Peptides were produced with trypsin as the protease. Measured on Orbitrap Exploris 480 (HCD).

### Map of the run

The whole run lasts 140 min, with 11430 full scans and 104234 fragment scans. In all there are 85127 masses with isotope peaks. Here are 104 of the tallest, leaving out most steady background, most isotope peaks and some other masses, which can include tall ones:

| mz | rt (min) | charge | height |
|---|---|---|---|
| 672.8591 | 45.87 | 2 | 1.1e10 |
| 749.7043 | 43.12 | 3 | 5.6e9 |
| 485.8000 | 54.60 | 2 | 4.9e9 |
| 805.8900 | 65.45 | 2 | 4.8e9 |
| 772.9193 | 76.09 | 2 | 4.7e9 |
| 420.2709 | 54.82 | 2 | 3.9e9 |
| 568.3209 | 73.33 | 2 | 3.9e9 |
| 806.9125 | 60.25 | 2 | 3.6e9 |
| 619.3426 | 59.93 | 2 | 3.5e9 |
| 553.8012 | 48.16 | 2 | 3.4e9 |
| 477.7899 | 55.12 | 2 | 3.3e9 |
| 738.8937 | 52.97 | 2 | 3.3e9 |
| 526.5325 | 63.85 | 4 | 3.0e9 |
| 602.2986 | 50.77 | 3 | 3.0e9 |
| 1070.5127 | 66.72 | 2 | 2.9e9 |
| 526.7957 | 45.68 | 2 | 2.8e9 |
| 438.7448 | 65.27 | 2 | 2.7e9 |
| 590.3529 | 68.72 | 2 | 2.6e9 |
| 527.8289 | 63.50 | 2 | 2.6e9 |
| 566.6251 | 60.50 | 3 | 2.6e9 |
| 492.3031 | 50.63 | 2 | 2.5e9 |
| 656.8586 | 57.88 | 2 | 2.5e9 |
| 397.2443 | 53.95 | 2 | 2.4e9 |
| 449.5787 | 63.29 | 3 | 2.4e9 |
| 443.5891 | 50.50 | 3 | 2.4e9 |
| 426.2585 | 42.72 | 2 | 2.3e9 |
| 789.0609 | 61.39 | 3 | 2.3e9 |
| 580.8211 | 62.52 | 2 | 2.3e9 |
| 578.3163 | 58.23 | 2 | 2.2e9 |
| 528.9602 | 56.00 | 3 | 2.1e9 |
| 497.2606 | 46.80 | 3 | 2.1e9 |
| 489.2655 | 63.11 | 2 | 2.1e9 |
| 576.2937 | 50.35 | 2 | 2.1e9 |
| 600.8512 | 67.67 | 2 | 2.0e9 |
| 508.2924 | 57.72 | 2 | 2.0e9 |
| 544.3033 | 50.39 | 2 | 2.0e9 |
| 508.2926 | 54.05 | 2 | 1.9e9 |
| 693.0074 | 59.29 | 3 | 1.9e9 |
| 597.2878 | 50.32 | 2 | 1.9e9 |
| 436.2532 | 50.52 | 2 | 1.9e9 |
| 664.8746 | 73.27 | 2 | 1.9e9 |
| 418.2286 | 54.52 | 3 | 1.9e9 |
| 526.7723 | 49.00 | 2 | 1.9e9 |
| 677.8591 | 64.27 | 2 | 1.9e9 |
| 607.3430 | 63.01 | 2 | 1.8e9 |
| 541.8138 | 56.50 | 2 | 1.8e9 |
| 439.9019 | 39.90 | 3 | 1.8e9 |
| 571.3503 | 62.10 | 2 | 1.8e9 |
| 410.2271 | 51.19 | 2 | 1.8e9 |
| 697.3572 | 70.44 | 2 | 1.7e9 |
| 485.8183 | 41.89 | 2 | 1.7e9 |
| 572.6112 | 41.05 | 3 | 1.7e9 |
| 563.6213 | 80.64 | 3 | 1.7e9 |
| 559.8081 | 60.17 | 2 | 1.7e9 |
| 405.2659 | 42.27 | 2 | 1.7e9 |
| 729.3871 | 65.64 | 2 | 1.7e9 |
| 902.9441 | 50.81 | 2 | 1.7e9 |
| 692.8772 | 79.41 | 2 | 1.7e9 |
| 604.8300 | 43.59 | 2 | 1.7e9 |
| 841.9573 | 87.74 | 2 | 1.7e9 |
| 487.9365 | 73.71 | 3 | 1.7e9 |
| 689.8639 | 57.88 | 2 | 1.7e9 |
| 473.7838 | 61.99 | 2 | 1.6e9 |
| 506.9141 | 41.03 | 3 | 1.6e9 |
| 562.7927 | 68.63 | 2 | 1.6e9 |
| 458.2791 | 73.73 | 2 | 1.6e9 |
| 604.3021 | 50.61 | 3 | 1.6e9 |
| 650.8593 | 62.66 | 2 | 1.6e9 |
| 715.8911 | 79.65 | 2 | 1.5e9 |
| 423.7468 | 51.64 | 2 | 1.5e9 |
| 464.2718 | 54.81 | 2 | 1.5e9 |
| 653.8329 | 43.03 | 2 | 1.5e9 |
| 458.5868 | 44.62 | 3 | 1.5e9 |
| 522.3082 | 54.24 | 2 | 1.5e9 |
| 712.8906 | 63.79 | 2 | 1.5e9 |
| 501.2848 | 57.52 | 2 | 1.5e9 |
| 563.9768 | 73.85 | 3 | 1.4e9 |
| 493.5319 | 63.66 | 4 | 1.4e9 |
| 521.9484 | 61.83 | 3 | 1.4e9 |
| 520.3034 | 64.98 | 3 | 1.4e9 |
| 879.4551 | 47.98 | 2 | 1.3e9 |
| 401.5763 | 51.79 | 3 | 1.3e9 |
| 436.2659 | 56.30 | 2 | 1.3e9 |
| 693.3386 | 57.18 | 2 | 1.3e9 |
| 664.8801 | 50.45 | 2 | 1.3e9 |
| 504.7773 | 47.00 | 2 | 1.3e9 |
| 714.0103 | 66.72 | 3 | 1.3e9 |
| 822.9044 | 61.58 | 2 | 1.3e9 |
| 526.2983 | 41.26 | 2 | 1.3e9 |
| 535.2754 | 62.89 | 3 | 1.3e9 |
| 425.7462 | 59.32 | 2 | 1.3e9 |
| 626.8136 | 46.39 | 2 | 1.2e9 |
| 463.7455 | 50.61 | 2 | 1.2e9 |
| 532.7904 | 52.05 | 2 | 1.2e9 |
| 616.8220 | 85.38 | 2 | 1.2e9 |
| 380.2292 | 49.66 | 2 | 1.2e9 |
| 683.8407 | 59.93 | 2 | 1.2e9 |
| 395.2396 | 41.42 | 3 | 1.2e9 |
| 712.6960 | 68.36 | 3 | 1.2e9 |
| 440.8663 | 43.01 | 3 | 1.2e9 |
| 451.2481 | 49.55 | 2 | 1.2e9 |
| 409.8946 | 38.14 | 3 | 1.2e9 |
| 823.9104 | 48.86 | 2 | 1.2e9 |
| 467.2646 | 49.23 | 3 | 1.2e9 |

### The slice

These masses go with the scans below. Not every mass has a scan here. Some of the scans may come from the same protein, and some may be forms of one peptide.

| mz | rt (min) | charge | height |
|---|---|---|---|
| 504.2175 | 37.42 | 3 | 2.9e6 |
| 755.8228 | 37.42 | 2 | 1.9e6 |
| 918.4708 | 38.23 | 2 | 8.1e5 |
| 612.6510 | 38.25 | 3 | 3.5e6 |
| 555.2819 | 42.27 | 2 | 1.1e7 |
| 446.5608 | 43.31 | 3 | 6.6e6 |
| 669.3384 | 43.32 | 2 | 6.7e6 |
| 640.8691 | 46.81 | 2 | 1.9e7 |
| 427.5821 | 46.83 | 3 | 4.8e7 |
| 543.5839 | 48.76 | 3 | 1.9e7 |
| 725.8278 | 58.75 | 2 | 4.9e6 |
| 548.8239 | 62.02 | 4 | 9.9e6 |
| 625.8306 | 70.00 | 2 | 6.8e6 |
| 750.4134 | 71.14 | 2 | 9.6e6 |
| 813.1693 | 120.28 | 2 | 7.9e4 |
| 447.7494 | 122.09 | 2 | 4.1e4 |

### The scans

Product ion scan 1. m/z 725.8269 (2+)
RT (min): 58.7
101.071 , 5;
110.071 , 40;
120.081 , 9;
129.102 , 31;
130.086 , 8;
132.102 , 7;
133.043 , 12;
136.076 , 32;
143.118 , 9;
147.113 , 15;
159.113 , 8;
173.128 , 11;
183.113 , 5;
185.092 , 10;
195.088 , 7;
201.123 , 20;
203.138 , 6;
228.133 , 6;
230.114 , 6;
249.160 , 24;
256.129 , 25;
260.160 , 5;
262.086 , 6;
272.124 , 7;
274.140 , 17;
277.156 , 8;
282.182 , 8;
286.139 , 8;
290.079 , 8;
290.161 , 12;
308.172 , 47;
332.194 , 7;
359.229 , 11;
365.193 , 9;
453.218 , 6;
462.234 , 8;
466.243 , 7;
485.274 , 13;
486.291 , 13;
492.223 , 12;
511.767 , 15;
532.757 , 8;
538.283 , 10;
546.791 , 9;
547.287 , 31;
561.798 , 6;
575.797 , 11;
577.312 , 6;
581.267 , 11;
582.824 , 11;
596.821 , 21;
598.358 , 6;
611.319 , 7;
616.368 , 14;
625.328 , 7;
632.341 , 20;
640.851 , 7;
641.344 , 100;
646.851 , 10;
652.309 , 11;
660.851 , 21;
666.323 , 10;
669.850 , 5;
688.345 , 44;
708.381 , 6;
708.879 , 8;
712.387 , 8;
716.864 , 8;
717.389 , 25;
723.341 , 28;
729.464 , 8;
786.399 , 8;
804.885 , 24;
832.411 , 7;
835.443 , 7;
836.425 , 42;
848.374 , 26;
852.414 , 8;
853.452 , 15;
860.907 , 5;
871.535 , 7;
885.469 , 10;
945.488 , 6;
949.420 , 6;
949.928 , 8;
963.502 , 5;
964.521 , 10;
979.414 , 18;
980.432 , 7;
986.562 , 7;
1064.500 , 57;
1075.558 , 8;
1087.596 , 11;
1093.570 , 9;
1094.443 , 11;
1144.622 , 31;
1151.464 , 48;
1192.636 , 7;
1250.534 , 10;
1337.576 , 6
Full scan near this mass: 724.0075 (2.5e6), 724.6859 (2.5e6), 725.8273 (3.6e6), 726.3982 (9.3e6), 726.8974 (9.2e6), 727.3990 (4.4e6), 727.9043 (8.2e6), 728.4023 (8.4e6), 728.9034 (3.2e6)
Proposed sequence: LSVGDMC(cam)PVC(cam)GQK
Assignment confidence: confident, 99%
Could also be: none
Source protein: Exonuclease SbcC (DWW10_14710, A0A412Y516, Bacteroides intestinalis)
Assigned peaks:
ion	m/z
y1	147.113
y3	332.194
y4	492.223
y6	688.345
y7	848.374
y8	979.414
y9	1094.443
y10	1151.464
y11	1250.534
y12	1337.576
b2	201.123
y1-H2O	129.102
y1-NH3	130.086
b2-H2O	183.113
b3-H2O	282.182
a2	173.128
imm Q	101.071
imm C(cam)	133.043

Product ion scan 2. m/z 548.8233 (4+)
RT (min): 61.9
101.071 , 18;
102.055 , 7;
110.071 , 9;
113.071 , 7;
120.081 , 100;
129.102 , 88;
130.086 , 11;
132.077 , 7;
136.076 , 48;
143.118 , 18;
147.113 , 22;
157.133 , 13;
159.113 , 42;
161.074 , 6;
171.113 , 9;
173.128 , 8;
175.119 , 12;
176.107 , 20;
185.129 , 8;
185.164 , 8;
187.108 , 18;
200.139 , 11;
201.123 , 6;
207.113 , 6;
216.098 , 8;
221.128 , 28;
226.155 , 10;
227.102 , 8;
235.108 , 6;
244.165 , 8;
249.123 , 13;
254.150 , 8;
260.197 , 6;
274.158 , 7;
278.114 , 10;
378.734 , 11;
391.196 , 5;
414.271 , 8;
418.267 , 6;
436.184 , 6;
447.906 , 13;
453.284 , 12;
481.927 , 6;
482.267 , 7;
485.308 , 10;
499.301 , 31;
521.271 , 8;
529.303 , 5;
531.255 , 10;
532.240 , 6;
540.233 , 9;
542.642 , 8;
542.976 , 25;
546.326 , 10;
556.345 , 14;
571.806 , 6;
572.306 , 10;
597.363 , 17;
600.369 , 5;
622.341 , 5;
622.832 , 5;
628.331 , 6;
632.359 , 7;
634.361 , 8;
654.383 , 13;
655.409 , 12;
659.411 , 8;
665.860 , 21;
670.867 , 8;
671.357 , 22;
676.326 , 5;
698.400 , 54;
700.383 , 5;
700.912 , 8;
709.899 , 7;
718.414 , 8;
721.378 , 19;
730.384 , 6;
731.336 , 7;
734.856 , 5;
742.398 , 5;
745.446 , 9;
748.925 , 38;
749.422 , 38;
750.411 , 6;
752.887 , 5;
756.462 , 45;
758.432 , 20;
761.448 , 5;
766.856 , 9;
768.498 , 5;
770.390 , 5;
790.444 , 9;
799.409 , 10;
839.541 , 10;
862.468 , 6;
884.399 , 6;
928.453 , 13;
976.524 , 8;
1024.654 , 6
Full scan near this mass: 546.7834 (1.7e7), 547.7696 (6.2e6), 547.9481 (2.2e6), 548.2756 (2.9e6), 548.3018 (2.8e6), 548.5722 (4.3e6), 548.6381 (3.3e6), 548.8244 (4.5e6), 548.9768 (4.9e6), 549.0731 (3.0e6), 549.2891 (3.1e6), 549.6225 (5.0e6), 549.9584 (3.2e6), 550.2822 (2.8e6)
Proposed sequence: KAPGVIFRQPVNQPLQTGLK selected as M+1
Assignment confidence: probable, 85%
Could also be: none
Assigned peaks:
ion	m/z
y1	147.113
y2	260.197
y3++	159.113
y4	418.267
y5	546.326
y6	659.411
y7	756.462
y7++	378.734
y14+++	542.642
y17+++	632.359
b2	200.139
b5	453.284
b9++	499.301
b11++	597.363
b12++	654.383
b13++	718.414
y1-H2O	129.102
y1-NH3	130.086
y4-NH3++	201.123
y5-NH3	529.303
b13-NH3++	709.899
b14-NH3++	758.432
internal-PGV	254.150
imm Q	101.071
imm F	120.081
y14+++ isotope	542.976

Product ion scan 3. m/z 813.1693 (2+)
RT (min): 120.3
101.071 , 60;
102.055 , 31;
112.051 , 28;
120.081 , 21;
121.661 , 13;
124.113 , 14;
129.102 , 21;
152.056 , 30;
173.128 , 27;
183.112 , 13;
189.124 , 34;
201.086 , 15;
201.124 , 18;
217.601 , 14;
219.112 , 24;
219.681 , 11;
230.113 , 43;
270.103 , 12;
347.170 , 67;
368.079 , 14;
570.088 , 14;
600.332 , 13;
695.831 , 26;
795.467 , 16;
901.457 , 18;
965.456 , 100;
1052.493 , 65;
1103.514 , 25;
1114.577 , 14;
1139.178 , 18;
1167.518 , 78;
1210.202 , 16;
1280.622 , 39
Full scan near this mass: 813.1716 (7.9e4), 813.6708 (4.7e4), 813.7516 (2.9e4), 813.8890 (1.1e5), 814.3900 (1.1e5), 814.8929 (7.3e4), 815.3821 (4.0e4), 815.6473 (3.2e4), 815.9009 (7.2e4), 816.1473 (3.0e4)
Proposed sequence: unidentified

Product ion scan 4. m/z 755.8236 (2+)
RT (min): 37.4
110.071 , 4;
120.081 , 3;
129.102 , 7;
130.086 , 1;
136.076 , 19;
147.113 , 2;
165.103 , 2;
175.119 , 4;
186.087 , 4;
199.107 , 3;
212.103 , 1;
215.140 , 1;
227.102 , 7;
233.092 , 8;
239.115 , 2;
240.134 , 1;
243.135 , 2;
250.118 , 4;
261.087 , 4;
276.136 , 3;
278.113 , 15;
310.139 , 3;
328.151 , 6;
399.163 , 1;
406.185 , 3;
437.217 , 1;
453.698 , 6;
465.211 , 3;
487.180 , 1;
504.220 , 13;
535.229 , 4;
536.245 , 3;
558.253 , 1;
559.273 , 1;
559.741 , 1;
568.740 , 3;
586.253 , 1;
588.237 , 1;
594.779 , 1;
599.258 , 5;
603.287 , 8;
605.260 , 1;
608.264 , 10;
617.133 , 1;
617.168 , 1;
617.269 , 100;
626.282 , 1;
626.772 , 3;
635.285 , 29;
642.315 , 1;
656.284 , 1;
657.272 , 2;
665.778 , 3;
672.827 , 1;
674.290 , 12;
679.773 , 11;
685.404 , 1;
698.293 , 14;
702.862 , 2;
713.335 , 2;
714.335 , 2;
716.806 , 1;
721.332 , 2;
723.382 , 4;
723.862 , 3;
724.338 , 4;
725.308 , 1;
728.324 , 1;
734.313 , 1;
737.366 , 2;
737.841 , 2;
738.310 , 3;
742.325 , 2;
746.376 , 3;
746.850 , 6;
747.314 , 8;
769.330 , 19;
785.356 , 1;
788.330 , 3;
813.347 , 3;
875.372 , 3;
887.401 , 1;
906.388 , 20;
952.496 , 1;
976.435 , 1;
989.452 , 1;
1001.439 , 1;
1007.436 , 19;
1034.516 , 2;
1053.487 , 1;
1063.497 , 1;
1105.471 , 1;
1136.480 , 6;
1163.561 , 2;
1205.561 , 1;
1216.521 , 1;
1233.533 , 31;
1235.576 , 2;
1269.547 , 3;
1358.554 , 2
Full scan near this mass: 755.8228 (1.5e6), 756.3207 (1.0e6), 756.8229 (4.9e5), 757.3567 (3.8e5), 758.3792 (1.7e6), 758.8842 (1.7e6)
Proposed sequence: YNPETHAYEC(cam)AR
Assignment confidence: confident, 99%
Could also be: none
Source protein: Type 9 secretion system plug protein N-terminal domain-containing protein (BILFYP9_00696, A0A6N2RQQ0, Bacteroides intestinalis)
Assigned peaks:
ion	m/z
y1	175.119
y3	406.185
y4	535.229
y5	698.293
y6	769.330
y7	906.388
y7++	453.698
y8	1007.436
y8++	504.220
y9	1136.480
y9++	568.740
y10	1233.533
y10++	617.269
y11++	674.290
b2	278.113
b5	605.260
b7	813.347
y9-H2O++	559.741
y10-H2O++	608.264
y11-NH3++	665.778
b2-NH3	261.087
b4-NH3	487.180
a2	250.118
a7	785.356
precursor-NH3++	747.314
internal-PE-CO	199.107
internal-NP	212.103
internal-PE	227.102
internal-TH	239.115
internal-PET-H2O	310.139
internal-PET	328.151
internal-PETH	465.211
internal-PETHA	536.245
imm H	110.071
imm Y	136.076

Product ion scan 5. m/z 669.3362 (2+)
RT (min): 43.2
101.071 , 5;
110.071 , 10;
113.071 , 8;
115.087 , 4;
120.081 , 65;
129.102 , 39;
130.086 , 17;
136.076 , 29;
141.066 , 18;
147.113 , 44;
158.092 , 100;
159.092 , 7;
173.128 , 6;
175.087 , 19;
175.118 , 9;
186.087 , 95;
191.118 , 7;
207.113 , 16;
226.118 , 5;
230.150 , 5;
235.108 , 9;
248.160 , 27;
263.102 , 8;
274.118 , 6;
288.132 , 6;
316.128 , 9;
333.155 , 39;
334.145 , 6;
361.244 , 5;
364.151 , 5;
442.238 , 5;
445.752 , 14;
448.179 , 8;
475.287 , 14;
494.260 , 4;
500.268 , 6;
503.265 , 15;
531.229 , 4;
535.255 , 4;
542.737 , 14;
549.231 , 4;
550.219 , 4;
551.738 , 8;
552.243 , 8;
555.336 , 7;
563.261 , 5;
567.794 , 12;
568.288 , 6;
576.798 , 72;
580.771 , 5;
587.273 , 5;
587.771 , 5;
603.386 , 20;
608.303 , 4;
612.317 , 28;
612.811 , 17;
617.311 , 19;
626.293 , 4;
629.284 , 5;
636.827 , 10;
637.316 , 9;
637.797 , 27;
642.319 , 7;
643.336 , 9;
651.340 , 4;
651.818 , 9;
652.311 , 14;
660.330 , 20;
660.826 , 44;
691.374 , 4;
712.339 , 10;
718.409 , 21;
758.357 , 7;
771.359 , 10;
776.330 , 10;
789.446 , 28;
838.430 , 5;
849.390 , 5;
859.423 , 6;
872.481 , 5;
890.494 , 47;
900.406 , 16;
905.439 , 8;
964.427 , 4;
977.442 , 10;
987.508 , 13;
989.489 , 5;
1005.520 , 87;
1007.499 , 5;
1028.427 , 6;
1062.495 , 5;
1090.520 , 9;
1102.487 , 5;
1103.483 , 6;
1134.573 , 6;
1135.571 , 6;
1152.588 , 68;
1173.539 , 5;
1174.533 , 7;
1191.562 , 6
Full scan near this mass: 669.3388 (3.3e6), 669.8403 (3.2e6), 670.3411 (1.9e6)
Proposed sequence: NAFDTADKNLTK
Assignment confidence: confident, 99%
Could also be: none
Source protein: Exonuclease SbcC (DWW10_14710, A0A412Y516, Bacteroides intestinalis)
Assigned peaks:
ion	m/z
y1	147.113
y2	248.160
y3	361.244
y4	475.287
y5	603.386
y6	718.409
y7	789.446
y8	890.494
y8++	445.752
y9	1005.520
y9++	503.265
y10	1152.588
y10++	576.798
y11++	612.317
b2	186.087
b3	333.155
b4	448.179
b5	549.231
b10	1090.520
b11	1191.562
y1-H2O	129.102
y1-NH3	130.086
y2-H2O	230.150
y8-H2O	872.481
y9-H2O	987.508
y9-H2O++	494.260
y10-H2O	1134.573
y10-NH3	1135.571
y10-H2O++	567.794
y10-NH3++	568.288
b3-NH3	316.128
b11-NH3	1174.533
b11-NH3++	587.771
a2	158.092
precursor-H2O++	660.330
precursor-NH3++	660.826
internal-FD-CO	235.108
internal-FD	263.102
internal-FDT	364.151
imm F	120.081

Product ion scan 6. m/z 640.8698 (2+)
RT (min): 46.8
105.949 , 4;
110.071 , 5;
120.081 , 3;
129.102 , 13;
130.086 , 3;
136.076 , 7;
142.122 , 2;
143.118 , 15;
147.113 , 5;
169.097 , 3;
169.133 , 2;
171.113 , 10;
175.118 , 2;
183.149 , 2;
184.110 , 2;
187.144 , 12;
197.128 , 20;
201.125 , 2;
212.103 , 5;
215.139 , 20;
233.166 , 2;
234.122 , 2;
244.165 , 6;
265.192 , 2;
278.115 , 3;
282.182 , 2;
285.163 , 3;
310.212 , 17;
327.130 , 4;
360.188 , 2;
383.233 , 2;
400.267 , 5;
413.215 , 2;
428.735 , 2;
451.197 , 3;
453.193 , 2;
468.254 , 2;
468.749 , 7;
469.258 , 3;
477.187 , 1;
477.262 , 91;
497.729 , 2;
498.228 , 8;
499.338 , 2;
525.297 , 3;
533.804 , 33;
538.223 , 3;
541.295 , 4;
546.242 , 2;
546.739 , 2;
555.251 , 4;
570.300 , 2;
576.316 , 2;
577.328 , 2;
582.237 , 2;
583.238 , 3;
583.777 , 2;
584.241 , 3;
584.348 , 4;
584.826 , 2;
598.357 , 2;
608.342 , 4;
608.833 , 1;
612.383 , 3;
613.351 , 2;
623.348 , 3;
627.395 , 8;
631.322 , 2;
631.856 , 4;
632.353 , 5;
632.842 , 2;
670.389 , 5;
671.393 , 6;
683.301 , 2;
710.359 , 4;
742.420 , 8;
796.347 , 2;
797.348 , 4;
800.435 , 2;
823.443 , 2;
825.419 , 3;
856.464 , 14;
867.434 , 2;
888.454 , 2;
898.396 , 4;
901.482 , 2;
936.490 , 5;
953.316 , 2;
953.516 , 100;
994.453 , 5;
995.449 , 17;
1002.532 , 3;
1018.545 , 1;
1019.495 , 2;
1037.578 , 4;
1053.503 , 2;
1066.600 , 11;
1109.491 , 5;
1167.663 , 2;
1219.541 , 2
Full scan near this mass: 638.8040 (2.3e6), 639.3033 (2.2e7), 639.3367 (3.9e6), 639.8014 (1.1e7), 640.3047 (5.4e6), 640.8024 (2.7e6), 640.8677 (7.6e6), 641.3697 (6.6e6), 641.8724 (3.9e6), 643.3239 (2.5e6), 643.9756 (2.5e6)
Proposed sequence: LTLPNDQVRPK
Assignment confidence: confident, 99%
Could also be: none
Source protein: Type 9 secretion system plug protein N-terminal domain-containing protein (BILFYP9_00696, A0A6N2RQQ0, Bacteroides intestinalis)
Assigned peaks:
ion	m/z
y1	147.113
y2	244.165
y3	400.267
y4	499.338
y5	627.395
y6	742.420
y7	856.464
y7++	428.735
y8	953.516
y8++	477.262
y9	1066.600
y9++	533.804
b2	215.139
b9	1037.578
y1-H2O	129.102
y1-NH3	130.086
y8-NH3	936.490
y8-H2O++	468.254
y8-NH3++	468.749
b2-H2O	197.128
b3-H2O	310.212
a2	187.144
precursor-NH3++	632.353
internal-PN-CO	184.110
internal-PN	212.103
internal-PND	327.130
internal-PNDQVR	710.359

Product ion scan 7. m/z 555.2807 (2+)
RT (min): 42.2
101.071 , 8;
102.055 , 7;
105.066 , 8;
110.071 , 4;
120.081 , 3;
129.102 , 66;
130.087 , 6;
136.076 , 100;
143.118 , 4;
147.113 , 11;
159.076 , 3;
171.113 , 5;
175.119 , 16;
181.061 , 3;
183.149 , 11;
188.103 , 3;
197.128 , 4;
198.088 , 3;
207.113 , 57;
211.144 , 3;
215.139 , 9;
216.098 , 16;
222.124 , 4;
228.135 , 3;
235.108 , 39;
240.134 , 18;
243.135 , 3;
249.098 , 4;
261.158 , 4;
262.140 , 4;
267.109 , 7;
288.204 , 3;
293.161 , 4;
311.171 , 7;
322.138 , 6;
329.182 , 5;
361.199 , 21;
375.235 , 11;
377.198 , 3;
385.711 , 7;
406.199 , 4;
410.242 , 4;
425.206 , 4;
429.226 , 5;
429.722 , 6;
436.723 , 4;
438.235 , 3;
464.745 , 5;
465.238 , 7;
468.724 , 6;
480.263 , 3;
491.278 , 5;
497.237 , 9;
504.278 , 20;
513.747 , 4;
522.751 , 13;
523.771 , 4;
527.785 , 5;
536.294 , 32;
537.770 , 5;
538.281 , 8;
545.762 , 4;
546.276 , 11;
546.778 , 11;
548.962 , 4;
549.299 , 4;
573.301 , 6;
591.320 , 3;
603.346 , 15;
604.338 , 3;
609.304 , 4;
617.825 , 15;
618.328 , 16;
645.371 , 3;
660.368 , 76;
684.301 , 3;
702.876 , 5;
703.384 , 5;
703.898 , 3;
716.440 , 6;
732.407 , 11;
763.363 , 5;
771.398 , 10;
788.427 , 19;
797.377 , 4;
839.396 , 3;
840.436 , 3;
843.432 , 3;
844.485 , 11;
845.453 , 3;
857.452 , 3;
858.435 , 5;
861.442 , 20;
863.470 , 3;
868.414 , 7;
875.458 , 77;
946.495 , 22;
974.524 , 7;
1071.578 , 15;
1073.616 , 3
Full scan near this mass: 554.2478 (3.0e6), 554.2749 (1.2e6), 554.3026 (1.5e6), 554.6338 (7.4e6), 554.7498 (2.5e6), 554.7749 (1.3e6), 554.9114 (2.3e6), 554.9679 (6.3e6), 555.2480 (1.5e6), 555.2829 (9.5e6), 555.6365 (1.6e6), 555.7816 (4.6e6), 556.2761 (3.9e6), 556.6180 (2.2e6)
Proposed sequence: YASQGVESIR
Assignment confidence: confident, 99%
Could also be: none
Source protein: Type 9 secretion system plug protein N-terminal domain-containing protein (BILFYP9_00696, A0A6N2RQQ0, Bacteroides intestinalis)
Assigned peaks:
ion	m/z
y1	175.119
y2	288.204
y3	375.235
y4	504.278
y5	603.346
y6	660.368
y7	788.427
y8	875.458
y8++	438.235
y9	946.495
b2	235.108
b3	322.138
y7-NH3	771.398
y7-H2O++	385.711
y8-H2O	857.452
y8-NH3	858.435
y8-H2O++	429.226
y8-NH3++	429.722
y9-H2O++	464.745
y9-NH3++	465.238
a2	207.113
precursor-H2O++	546.276
internal-AS	159.076
internal-SQ-CO	188.103
internal-SQ-H2O	198.088
internal-SQ	216.098
imm Q	101.071
imm E	102.055
imm Y	136.076
precursor-H2O++ isotope	546.778
Likely also present: EKAVYPIESVRENK/3 at m/z 554.63, with y1 147.113, y2 261.158, b3 329.182, y5 645.371, y7 861.442, y8 974.524, y9 1071.578

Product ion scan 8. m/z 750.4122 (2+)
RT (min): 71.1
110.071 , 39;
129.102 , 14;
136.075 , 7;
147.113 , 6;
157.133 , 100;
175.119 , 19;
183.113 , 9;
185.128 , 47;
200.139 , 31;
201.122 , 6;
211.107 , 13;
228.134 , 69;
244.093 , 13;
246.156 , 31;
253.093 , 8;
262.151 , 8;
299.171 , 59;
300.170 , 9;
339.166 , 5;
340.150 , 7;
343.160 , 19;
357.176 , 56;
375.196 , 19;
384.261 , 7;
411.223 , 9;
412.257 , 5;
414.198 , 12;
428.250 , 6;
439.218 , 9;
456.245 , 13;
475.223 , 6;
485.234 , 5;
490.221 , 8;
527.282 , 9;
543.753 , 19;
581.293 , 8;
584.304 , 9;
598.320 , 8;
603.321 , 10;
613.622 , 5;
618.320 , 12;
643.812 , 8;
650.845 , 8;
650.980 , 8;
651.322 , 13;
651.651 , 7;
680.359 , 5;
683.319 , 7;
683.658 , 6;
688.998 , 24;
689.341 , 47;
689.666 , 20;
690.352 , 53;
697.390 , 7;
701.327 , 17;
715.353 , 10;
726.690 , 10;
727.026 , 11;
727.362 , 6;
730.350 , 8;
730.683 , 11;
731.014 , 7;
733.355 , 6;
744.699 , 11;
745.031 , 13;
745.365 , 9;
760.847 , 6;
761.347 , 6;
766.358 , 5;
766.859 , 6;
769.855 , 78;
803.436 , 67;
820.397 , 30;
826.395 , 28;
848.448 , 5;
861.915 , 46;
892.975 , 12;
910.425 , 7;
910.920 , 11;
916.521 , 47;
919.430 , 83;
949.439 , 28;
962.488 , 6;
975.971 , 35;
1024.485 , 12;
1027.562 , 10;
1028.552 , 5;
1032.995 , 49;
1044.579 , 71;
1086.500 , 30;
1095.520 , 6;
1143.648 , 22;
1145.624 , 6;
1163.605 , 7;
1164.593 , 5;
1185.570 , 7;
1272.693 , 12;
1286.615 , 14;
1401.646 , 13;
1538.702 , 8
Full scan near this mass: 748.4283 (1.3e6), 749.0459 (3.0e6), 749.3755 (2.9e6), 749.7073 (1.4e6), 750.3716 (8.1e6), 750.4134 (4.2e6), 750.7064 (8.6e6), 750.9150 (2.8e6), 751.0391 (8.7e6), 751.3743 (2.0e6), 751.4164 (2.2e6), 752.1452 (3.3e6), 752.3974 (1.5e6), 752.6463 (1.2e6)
Proposed sequence: LNEVQILSNNISR
Assignment confidence: confident, 99%
Could also be: none
Source protein: Exonuclease SbcC (DWW10_14710, A0A412Y516, Bacteroides intestinalis)
Assigned peaks:
ion	m/z
y1	175.119
y2	262.151
y5	603.321
y6	690.352
y7	803.436
y8	916.521
y9	1044.579
y10	1143.648
y11	1272.693
b2	228.134
b3	357.176
b4	456.245
b5	584.304
b6	697.390
y9-NH3	1027.562
b2-NH3	211.107
b3-H2O	339.166
b3-NH3	340.150
b4-NH3	439.218
b6-NH3	680.359
a2	200.139
a4	428.250
internal-NEV	343.160
Likely also present: ALNLDAIHDTVHEMAKDEAR/3 at m/z 750.37, with b2 185.128, y2 246.156, b3 299.171, y3 375.196, b4 412.257, b5 527.282, b6 598.320, y5 618.320, y7 820.397, y8 949.439, y9 1086.500, b11 1163.605, y10 1185.570, y11 1286.615, y12 1401.646, y13 1538.702

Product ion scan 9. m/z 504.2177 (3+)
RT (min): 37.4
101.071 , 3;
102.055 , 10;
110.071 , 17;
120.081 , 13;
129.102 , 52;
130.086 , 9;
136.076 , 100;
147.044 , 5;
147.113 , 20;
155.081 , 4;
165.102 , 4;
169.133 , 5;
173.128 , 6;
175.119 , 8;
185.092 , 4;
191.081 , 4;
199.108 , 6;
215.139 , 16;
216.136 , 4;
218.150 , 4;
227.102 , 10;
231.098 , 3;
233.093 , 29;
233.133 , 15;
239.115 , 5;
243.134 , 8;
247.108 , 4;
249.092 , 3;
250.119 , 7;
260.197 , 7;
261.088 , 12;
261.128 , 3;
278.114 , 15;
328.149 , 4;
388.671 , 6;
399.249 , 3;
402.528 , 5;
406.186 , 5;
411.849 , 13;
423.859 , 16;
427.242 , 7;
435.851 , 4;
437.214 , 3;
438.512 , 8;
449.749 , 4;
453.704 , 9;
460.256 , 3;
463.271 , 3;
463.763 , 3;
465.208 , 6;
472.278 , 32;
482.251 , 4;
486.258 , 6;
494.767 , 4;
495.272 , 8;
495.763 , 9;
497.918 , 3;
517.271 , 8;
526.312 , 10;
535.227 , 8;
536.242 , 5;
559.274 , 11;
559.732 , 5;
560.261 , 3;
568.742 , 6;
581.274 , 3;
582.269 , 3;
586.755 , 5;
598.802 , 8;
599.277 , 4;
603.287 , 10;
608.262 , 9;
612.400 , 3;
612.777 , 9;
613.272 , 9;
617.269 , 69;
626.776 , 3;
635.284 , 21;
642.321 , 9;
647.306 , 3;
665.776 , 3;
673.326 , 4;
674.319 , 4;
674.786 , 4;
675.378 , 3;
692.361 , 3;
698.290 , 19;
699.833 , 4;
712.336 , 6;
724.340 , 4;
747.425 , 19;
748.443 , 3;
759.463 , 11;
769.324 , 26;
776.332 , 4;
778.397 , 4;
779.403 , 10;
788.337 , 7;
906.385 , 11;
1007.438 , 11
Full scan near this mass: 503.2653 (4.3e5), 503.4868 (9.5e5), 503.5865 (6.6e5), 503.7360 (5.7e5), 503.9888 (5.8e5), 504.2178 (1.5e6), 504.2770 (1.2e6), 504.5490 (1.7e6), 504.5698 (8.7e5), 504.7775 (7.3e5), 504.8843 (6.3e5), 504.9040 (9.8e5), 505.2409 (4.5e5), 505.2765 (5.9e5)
Same neutral mass as scan 4, at another charge and at about the same time. Shared peaks include that scan's y3, y4, y5, y6, y7, y8, y9++ and y10++.
Proposed sequence: YNPETHAYEC(cam)AR
Assignment confidence: confident, 99%
Could also be: none
Source protein: Type 9 secretion system plug protein N-terminal domain-containing protein (BILFYP9_00696, A0A6N2RQQ0, Bacteroides intestinalis)
Assigned peaks:
ion	m/z
y1	175.119
y3	406.186
y4	535.227
y5	698.290
y6	769.324
y7	906.385
y8	1007.438
y9++	568.742
y10++	617.269
y10+++	411.849
b2	278.114
y9-H2O++	559.732
y10-H2O++	608.262
y11-NH3++	665.776
b2-NH3	261.088
a2	250.119
internal-PET	328.149
internal-PETH	465.208
internal-PETHA	536.242
imm E	102.055
imm H	110.071
imm Y	136.076

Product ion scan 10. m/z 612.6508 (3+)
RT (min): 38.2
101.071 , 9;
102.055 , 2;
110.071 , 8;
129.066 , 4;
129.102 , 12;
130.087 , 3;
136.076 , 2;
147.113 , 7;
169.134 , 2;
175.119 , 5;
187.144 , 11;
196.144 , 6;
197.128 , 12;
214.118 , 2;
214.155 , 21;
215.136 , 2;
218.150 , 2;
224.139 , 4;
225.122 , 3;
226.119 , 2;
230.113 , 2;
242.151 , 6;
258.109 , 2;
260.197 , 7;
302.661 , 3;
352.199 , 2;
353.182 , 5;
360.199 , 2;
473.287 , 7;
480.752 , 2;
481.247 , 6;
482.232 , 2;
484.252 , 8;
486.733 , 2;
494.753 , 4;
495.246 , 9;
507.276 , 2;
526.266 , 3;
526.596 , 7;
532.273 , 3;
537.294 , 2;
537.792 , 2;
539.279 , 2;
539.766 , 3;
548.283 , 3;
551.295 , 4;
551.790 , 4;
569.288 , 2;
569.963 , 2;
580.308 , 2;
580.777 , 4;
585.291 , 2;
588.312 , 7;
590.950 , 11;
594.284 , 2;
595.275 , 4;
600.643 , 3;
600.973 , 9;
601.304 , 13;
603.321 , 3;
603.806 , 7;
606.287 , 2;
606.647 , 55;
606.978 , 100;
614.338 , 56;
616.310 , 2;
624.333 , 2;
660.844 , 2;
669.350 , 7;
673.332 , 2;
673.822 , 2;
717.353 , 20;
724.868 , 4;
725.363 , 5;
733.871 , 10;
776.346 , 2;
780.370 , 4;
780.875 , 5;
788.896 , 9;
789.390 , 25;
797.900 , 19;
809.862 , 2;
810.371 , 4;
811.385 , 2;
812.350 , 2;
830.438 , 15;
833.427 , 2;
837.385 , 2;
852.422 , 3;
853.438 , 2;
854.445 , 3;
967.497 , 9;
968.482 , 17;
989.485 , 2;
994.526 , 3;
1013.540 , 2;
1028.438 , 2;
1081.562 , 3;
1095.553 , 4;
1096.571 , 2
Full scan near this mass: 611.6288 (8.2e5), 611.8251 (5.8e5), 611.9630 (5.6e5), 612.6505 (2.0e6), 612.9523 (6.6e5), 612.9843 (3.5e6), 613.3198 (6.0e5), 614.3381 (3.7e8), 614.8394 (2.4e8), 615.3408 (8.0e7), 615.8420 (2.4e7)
Proposed sequence: QIQENKQHLEDINAR
Assignment confidence: confident, 99%
Could also be: none
Source protein: Exonuclease SbcC (DWW10_14710, A0A412Y516, Bacteroides intestinalis)
Assigned peaks:
ion	m/z
y1	175.119
y3	360.199
y4	473.287
y5	588.312
y6	717.353
y7	830.438
y8	967.497
y8++	484.252
y9	1095.553
y9++	548.283
y11++	669.350
y12++	733.871
y13++	797.900
y13+++	532.273
y14++	854.445
y14+++	569.963
b2	242.151
y9-H2O++	539.279
y9-NH3++	539.766
y10-H2O++	603.321
y11-NH3++	660.844
y12-H2O++	724.868
y12-NH3++	725.363
y13-H2O++	788.896
y13-NH3++	789.390
b2-H2O	224.139
b2-NH3	225.122
b3-H2O	352.199
b3-NH3	353.182
b7-NH3	852.422
b8-NH3	989.485
b8-H2O++	494.753
b8-NH3++	495.246
b9-H2O++	551.295
b9-NH3++	551.790
b10-NH3++	616.310
b11-H2O++	673.332
b11-NH3++	673.822
a1	101.071
a2	214.155
precursor-H2O+++	606.647
precursor-NH3+++	606.978
internal-QE-CO	230.113
internal-QE	258.109
imm E	102.055
imm H	110.071

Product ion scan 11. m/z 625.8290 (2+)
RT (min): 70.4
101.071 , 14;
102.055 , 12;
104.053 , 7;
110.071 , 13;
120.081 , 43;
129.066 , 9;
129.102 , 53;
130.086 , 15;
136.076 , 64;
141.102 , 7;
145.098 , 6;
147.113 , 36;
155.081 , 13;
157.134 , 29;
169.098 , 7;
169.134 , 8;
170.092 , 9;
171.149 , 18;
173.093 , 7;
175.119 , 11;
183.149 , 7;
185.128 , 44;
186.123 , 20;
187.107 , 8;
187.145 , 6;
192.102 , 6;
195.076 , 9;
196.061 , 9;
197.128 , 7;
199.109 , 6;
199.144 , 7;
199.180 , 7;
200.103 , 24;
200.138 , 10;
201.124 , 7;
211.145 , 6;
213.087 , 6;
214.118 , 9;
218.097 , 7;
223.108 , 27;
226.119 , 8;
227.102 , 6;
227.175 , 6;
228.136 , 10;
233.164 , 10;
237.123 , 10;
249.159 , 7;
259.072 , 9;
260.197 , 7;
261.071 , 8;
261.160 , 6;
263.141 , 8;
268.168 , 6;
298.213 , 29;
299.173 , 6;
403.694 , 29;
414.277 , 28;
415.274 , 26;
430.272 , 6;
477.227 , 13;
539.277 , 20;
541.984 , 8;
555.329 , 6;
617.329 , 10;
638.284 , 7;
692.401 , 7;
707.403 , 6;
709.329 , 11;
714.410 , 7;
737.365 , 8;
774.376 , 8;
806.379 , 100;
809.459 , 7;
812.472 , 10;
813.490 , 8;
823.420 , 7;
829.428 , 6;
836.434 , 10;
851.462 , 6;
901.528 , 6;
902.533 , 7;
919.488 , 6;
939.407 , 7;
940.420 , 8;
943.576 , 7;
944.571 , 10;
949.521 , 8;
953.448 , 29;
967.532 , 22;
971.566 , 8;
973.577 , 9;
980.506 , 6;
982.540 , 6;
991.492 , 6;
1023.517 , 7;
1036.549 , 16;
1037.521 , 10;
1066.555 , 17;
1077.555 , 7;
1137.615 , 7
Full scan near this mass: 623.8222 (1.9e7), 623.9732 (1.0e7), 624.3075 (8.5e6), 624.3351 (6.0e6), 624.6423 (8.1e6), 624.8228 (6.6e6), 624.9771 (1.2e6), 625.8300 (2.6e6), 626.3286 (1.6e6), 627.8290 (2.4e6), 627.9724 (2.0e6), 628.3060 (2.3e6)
Proposed sequence: ALIFPAGNEYR
Assignment confidence: confident, 99%
Could also be: none
Source protein: Type 9 secretion system plug protein N-terminal domain-containing protein (BILFYP9_00696, A0A6N2RQQ0, Bacteroides intestinalis)
Assigned peaks:
ion	m/z
y1	175.119
y5	638.284
y6	709.329
y7	806.379
y7++	403.694
y8	953.448
y8++	477.227
b2	185.128
b3	298.213
a2	157.134
internal-PAG	226.119
imm E	102.055
imm F	120.081
imm Y	136.076

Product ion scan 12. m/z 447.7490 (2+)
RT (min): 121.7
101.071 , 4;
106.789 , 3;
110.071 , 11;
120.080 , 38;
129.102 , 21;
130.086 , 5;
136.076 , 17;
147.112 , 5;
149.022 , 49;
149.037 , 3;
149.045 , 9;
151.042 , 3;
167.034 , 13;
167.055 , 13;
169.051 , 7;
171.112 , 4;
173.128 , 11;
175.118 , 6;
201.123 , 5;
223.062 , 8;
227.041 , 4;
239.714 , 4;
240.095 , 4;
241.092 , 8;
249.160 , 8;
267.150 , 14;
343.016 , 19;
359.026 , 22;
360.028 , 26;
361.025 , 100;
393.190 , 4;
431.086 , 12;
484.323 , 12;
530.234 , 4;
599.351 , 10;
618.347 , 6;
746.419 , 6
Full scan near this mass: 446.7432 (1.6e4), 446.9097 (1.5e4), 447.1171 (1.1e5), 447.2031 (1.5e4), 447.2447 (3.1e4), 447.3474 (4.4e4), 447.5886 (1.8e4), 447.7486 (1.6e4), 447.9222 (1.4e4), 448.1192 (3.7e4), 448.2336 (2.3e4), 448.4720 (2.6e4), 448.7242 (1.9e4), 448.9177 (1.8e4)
Proposed sequence: none found

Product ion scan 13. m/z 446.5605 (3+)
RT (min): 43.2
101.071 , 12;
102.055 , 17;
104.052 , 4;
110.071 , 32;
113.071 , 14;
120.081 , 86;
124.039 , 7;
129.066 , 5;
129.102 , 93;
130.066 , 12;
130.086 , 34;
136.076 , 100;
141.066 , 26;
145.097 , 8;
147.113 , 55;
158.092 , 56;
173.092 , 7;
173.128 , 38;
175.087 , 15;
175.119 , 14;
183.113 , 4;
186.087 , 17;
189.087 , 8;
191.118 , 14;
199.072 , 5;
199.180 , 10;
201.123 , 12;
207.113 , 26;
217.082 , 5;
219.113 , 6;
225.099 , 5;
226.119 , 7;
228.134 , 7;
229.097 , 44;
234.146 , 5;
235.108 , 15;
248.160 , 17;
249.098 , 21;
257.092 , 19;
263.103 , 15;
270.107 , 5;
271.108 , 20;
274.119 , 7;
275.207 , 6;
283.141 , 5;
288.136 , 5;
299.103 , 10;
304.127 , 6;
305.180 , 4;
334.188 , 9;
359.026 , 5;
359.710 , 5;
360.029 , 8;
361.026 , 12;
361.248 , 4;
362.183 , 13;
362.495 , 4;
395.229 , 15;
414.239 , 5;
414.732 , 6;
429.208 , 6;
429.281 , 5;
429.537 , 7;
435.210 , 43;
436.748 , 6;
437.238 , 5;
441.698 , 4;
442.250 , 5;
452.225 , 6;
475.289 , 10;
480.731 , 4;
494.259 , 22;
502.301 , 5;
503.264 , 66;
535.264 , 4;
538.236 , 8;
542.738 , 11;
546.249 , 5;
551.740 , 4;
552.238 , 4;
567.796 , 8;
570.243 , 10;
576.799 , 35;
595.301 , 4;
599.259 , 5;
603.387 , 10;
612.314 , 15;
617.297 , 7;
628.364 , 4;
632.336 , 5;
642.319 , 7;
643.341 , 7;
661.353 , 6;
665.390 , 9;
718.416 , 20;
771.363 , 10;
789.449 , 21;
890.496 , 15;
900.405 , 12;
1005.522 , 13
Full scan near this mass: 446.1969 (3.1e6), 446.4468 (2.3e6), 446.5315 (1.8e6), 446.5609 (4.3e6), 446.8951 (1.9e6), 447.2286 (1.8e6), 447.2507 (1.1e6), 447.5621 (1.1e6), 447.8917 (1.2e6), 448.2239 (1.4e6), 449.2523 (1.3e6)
The same neutral mass as scan 5, in a different charge state and at about the same time. Recurring here: scan 5's y5, y6, y7, y8, y9, y9++, y10++ and y11++.
Proposed sequence: NAFDTADKNLTK
Assignment confidence: confident, 99%
Could also be: none
Source protein: Exonuclease SbcC (DWW10_14710, A0A412Y516, Bacteroides intestinalis)
Assigned peaks:
ion	m/z
y1	147.113
y2	248.160
y3	361.248
y4	475.289
y5	603.387
y6	718.416
y6++	359.710
y7	789.449
y7++	395.229
y8	890.496
y9	1005.522
y9++	503.264
y10++	576.799
y11++	612.314
b2	186.087
y1-H2O	129.102
y1-NH3	130.086
y8-H2O++	436.748
y8-NH3++	437.238
y9-H2O++	494.259
y10-H2O++	567.796
a2	158.092
internal-ADKN	429.208
imm F	120.081

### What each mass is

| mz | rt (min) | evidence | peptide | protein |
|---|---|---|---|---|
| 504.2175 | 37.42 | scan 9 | YNPETHAYEC(cam)AR | Type 9 secretion system plug protein N-terminal domain-containing protein (A0A6N2RQQ0) |
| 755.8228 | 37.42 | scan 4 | YNPETHAYEC(cam)AR | Type 9 secretion system plug protein N-terminal domain-containing protein (A0A6N2RQQ0) |
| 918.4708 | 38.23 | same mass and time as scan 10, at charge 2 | QIQENKQHLEDINAR | Exonuclease SbcC (A0A412Y516) |
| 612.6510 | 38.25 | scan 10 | QIQENKQHLEDINAR | Exonuclease SbcC (A0A412Y516) |
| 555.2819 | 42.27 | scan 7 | YASQGVESIR | Type 9 secretion system plug protein N-terminal domain-containing protein (A0A6N2RQQ0) |
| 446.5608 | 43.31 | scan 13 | NAFDTADKNLTK | Exonuclease SbcC (A0A412Y516) |
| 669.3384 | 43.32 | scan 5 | NAFDTADKNLTK | Exonuclease SbcC (A0A412Y516) |
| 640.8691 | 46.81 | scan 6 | LTLPNDQVRPK | Type 9 secretion system plug protein N-terminal domain-containing protein (A0A6N2RQQ0) |
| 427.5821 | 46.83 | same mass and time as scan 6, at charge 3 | LTLPNDQVRPK | Type 9 secretion system plug protein N-terminal domain-containing protein (A0A6N2RQQ0) |
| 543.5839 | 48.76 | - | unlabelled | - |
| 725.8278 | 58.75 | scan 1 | LSVGDMC(cam)PVC(cam)GQK | Exonuclease SbcC (A0A412Y516) |
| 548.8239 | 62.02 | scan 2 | KAPGVIFRQPVNQPLQTGLK selected as M+1 | - |
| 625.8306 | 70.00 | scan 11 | ALIFPAGNEYR | Type 9 secretion system plug protein N-terminal domain-containing protein (A0A6N2RQQ0) |
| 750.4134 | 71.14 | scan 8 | LNEVQILSNNISR | Exonuclease SbcC (A0A412Y516) |
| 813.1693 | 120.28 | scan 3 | unlabelled | - |
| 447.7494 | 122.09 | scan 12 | unlabelled | - |

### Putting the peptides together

- Scans 1, 5, 8, 10 and 13: 4 peptides of Exonuclease SbcC (DWW10_14710, A0A412Y516, Bacteroides intestinalis). These scans cover residues 547-559, 652-679 and 696-707 of its 1140 residues.
- Scans 4, 6, 7, 9 and 11: 4 peptides of Type 9 secretion system plug protein N-terminal domain-containing protein (BILFYP9_00696, A0A6N2RQQ0, Bacteroides intestinalis). These scans cover residues 117-127, 232-242, 251-260 and 343-354 of its 416 residues.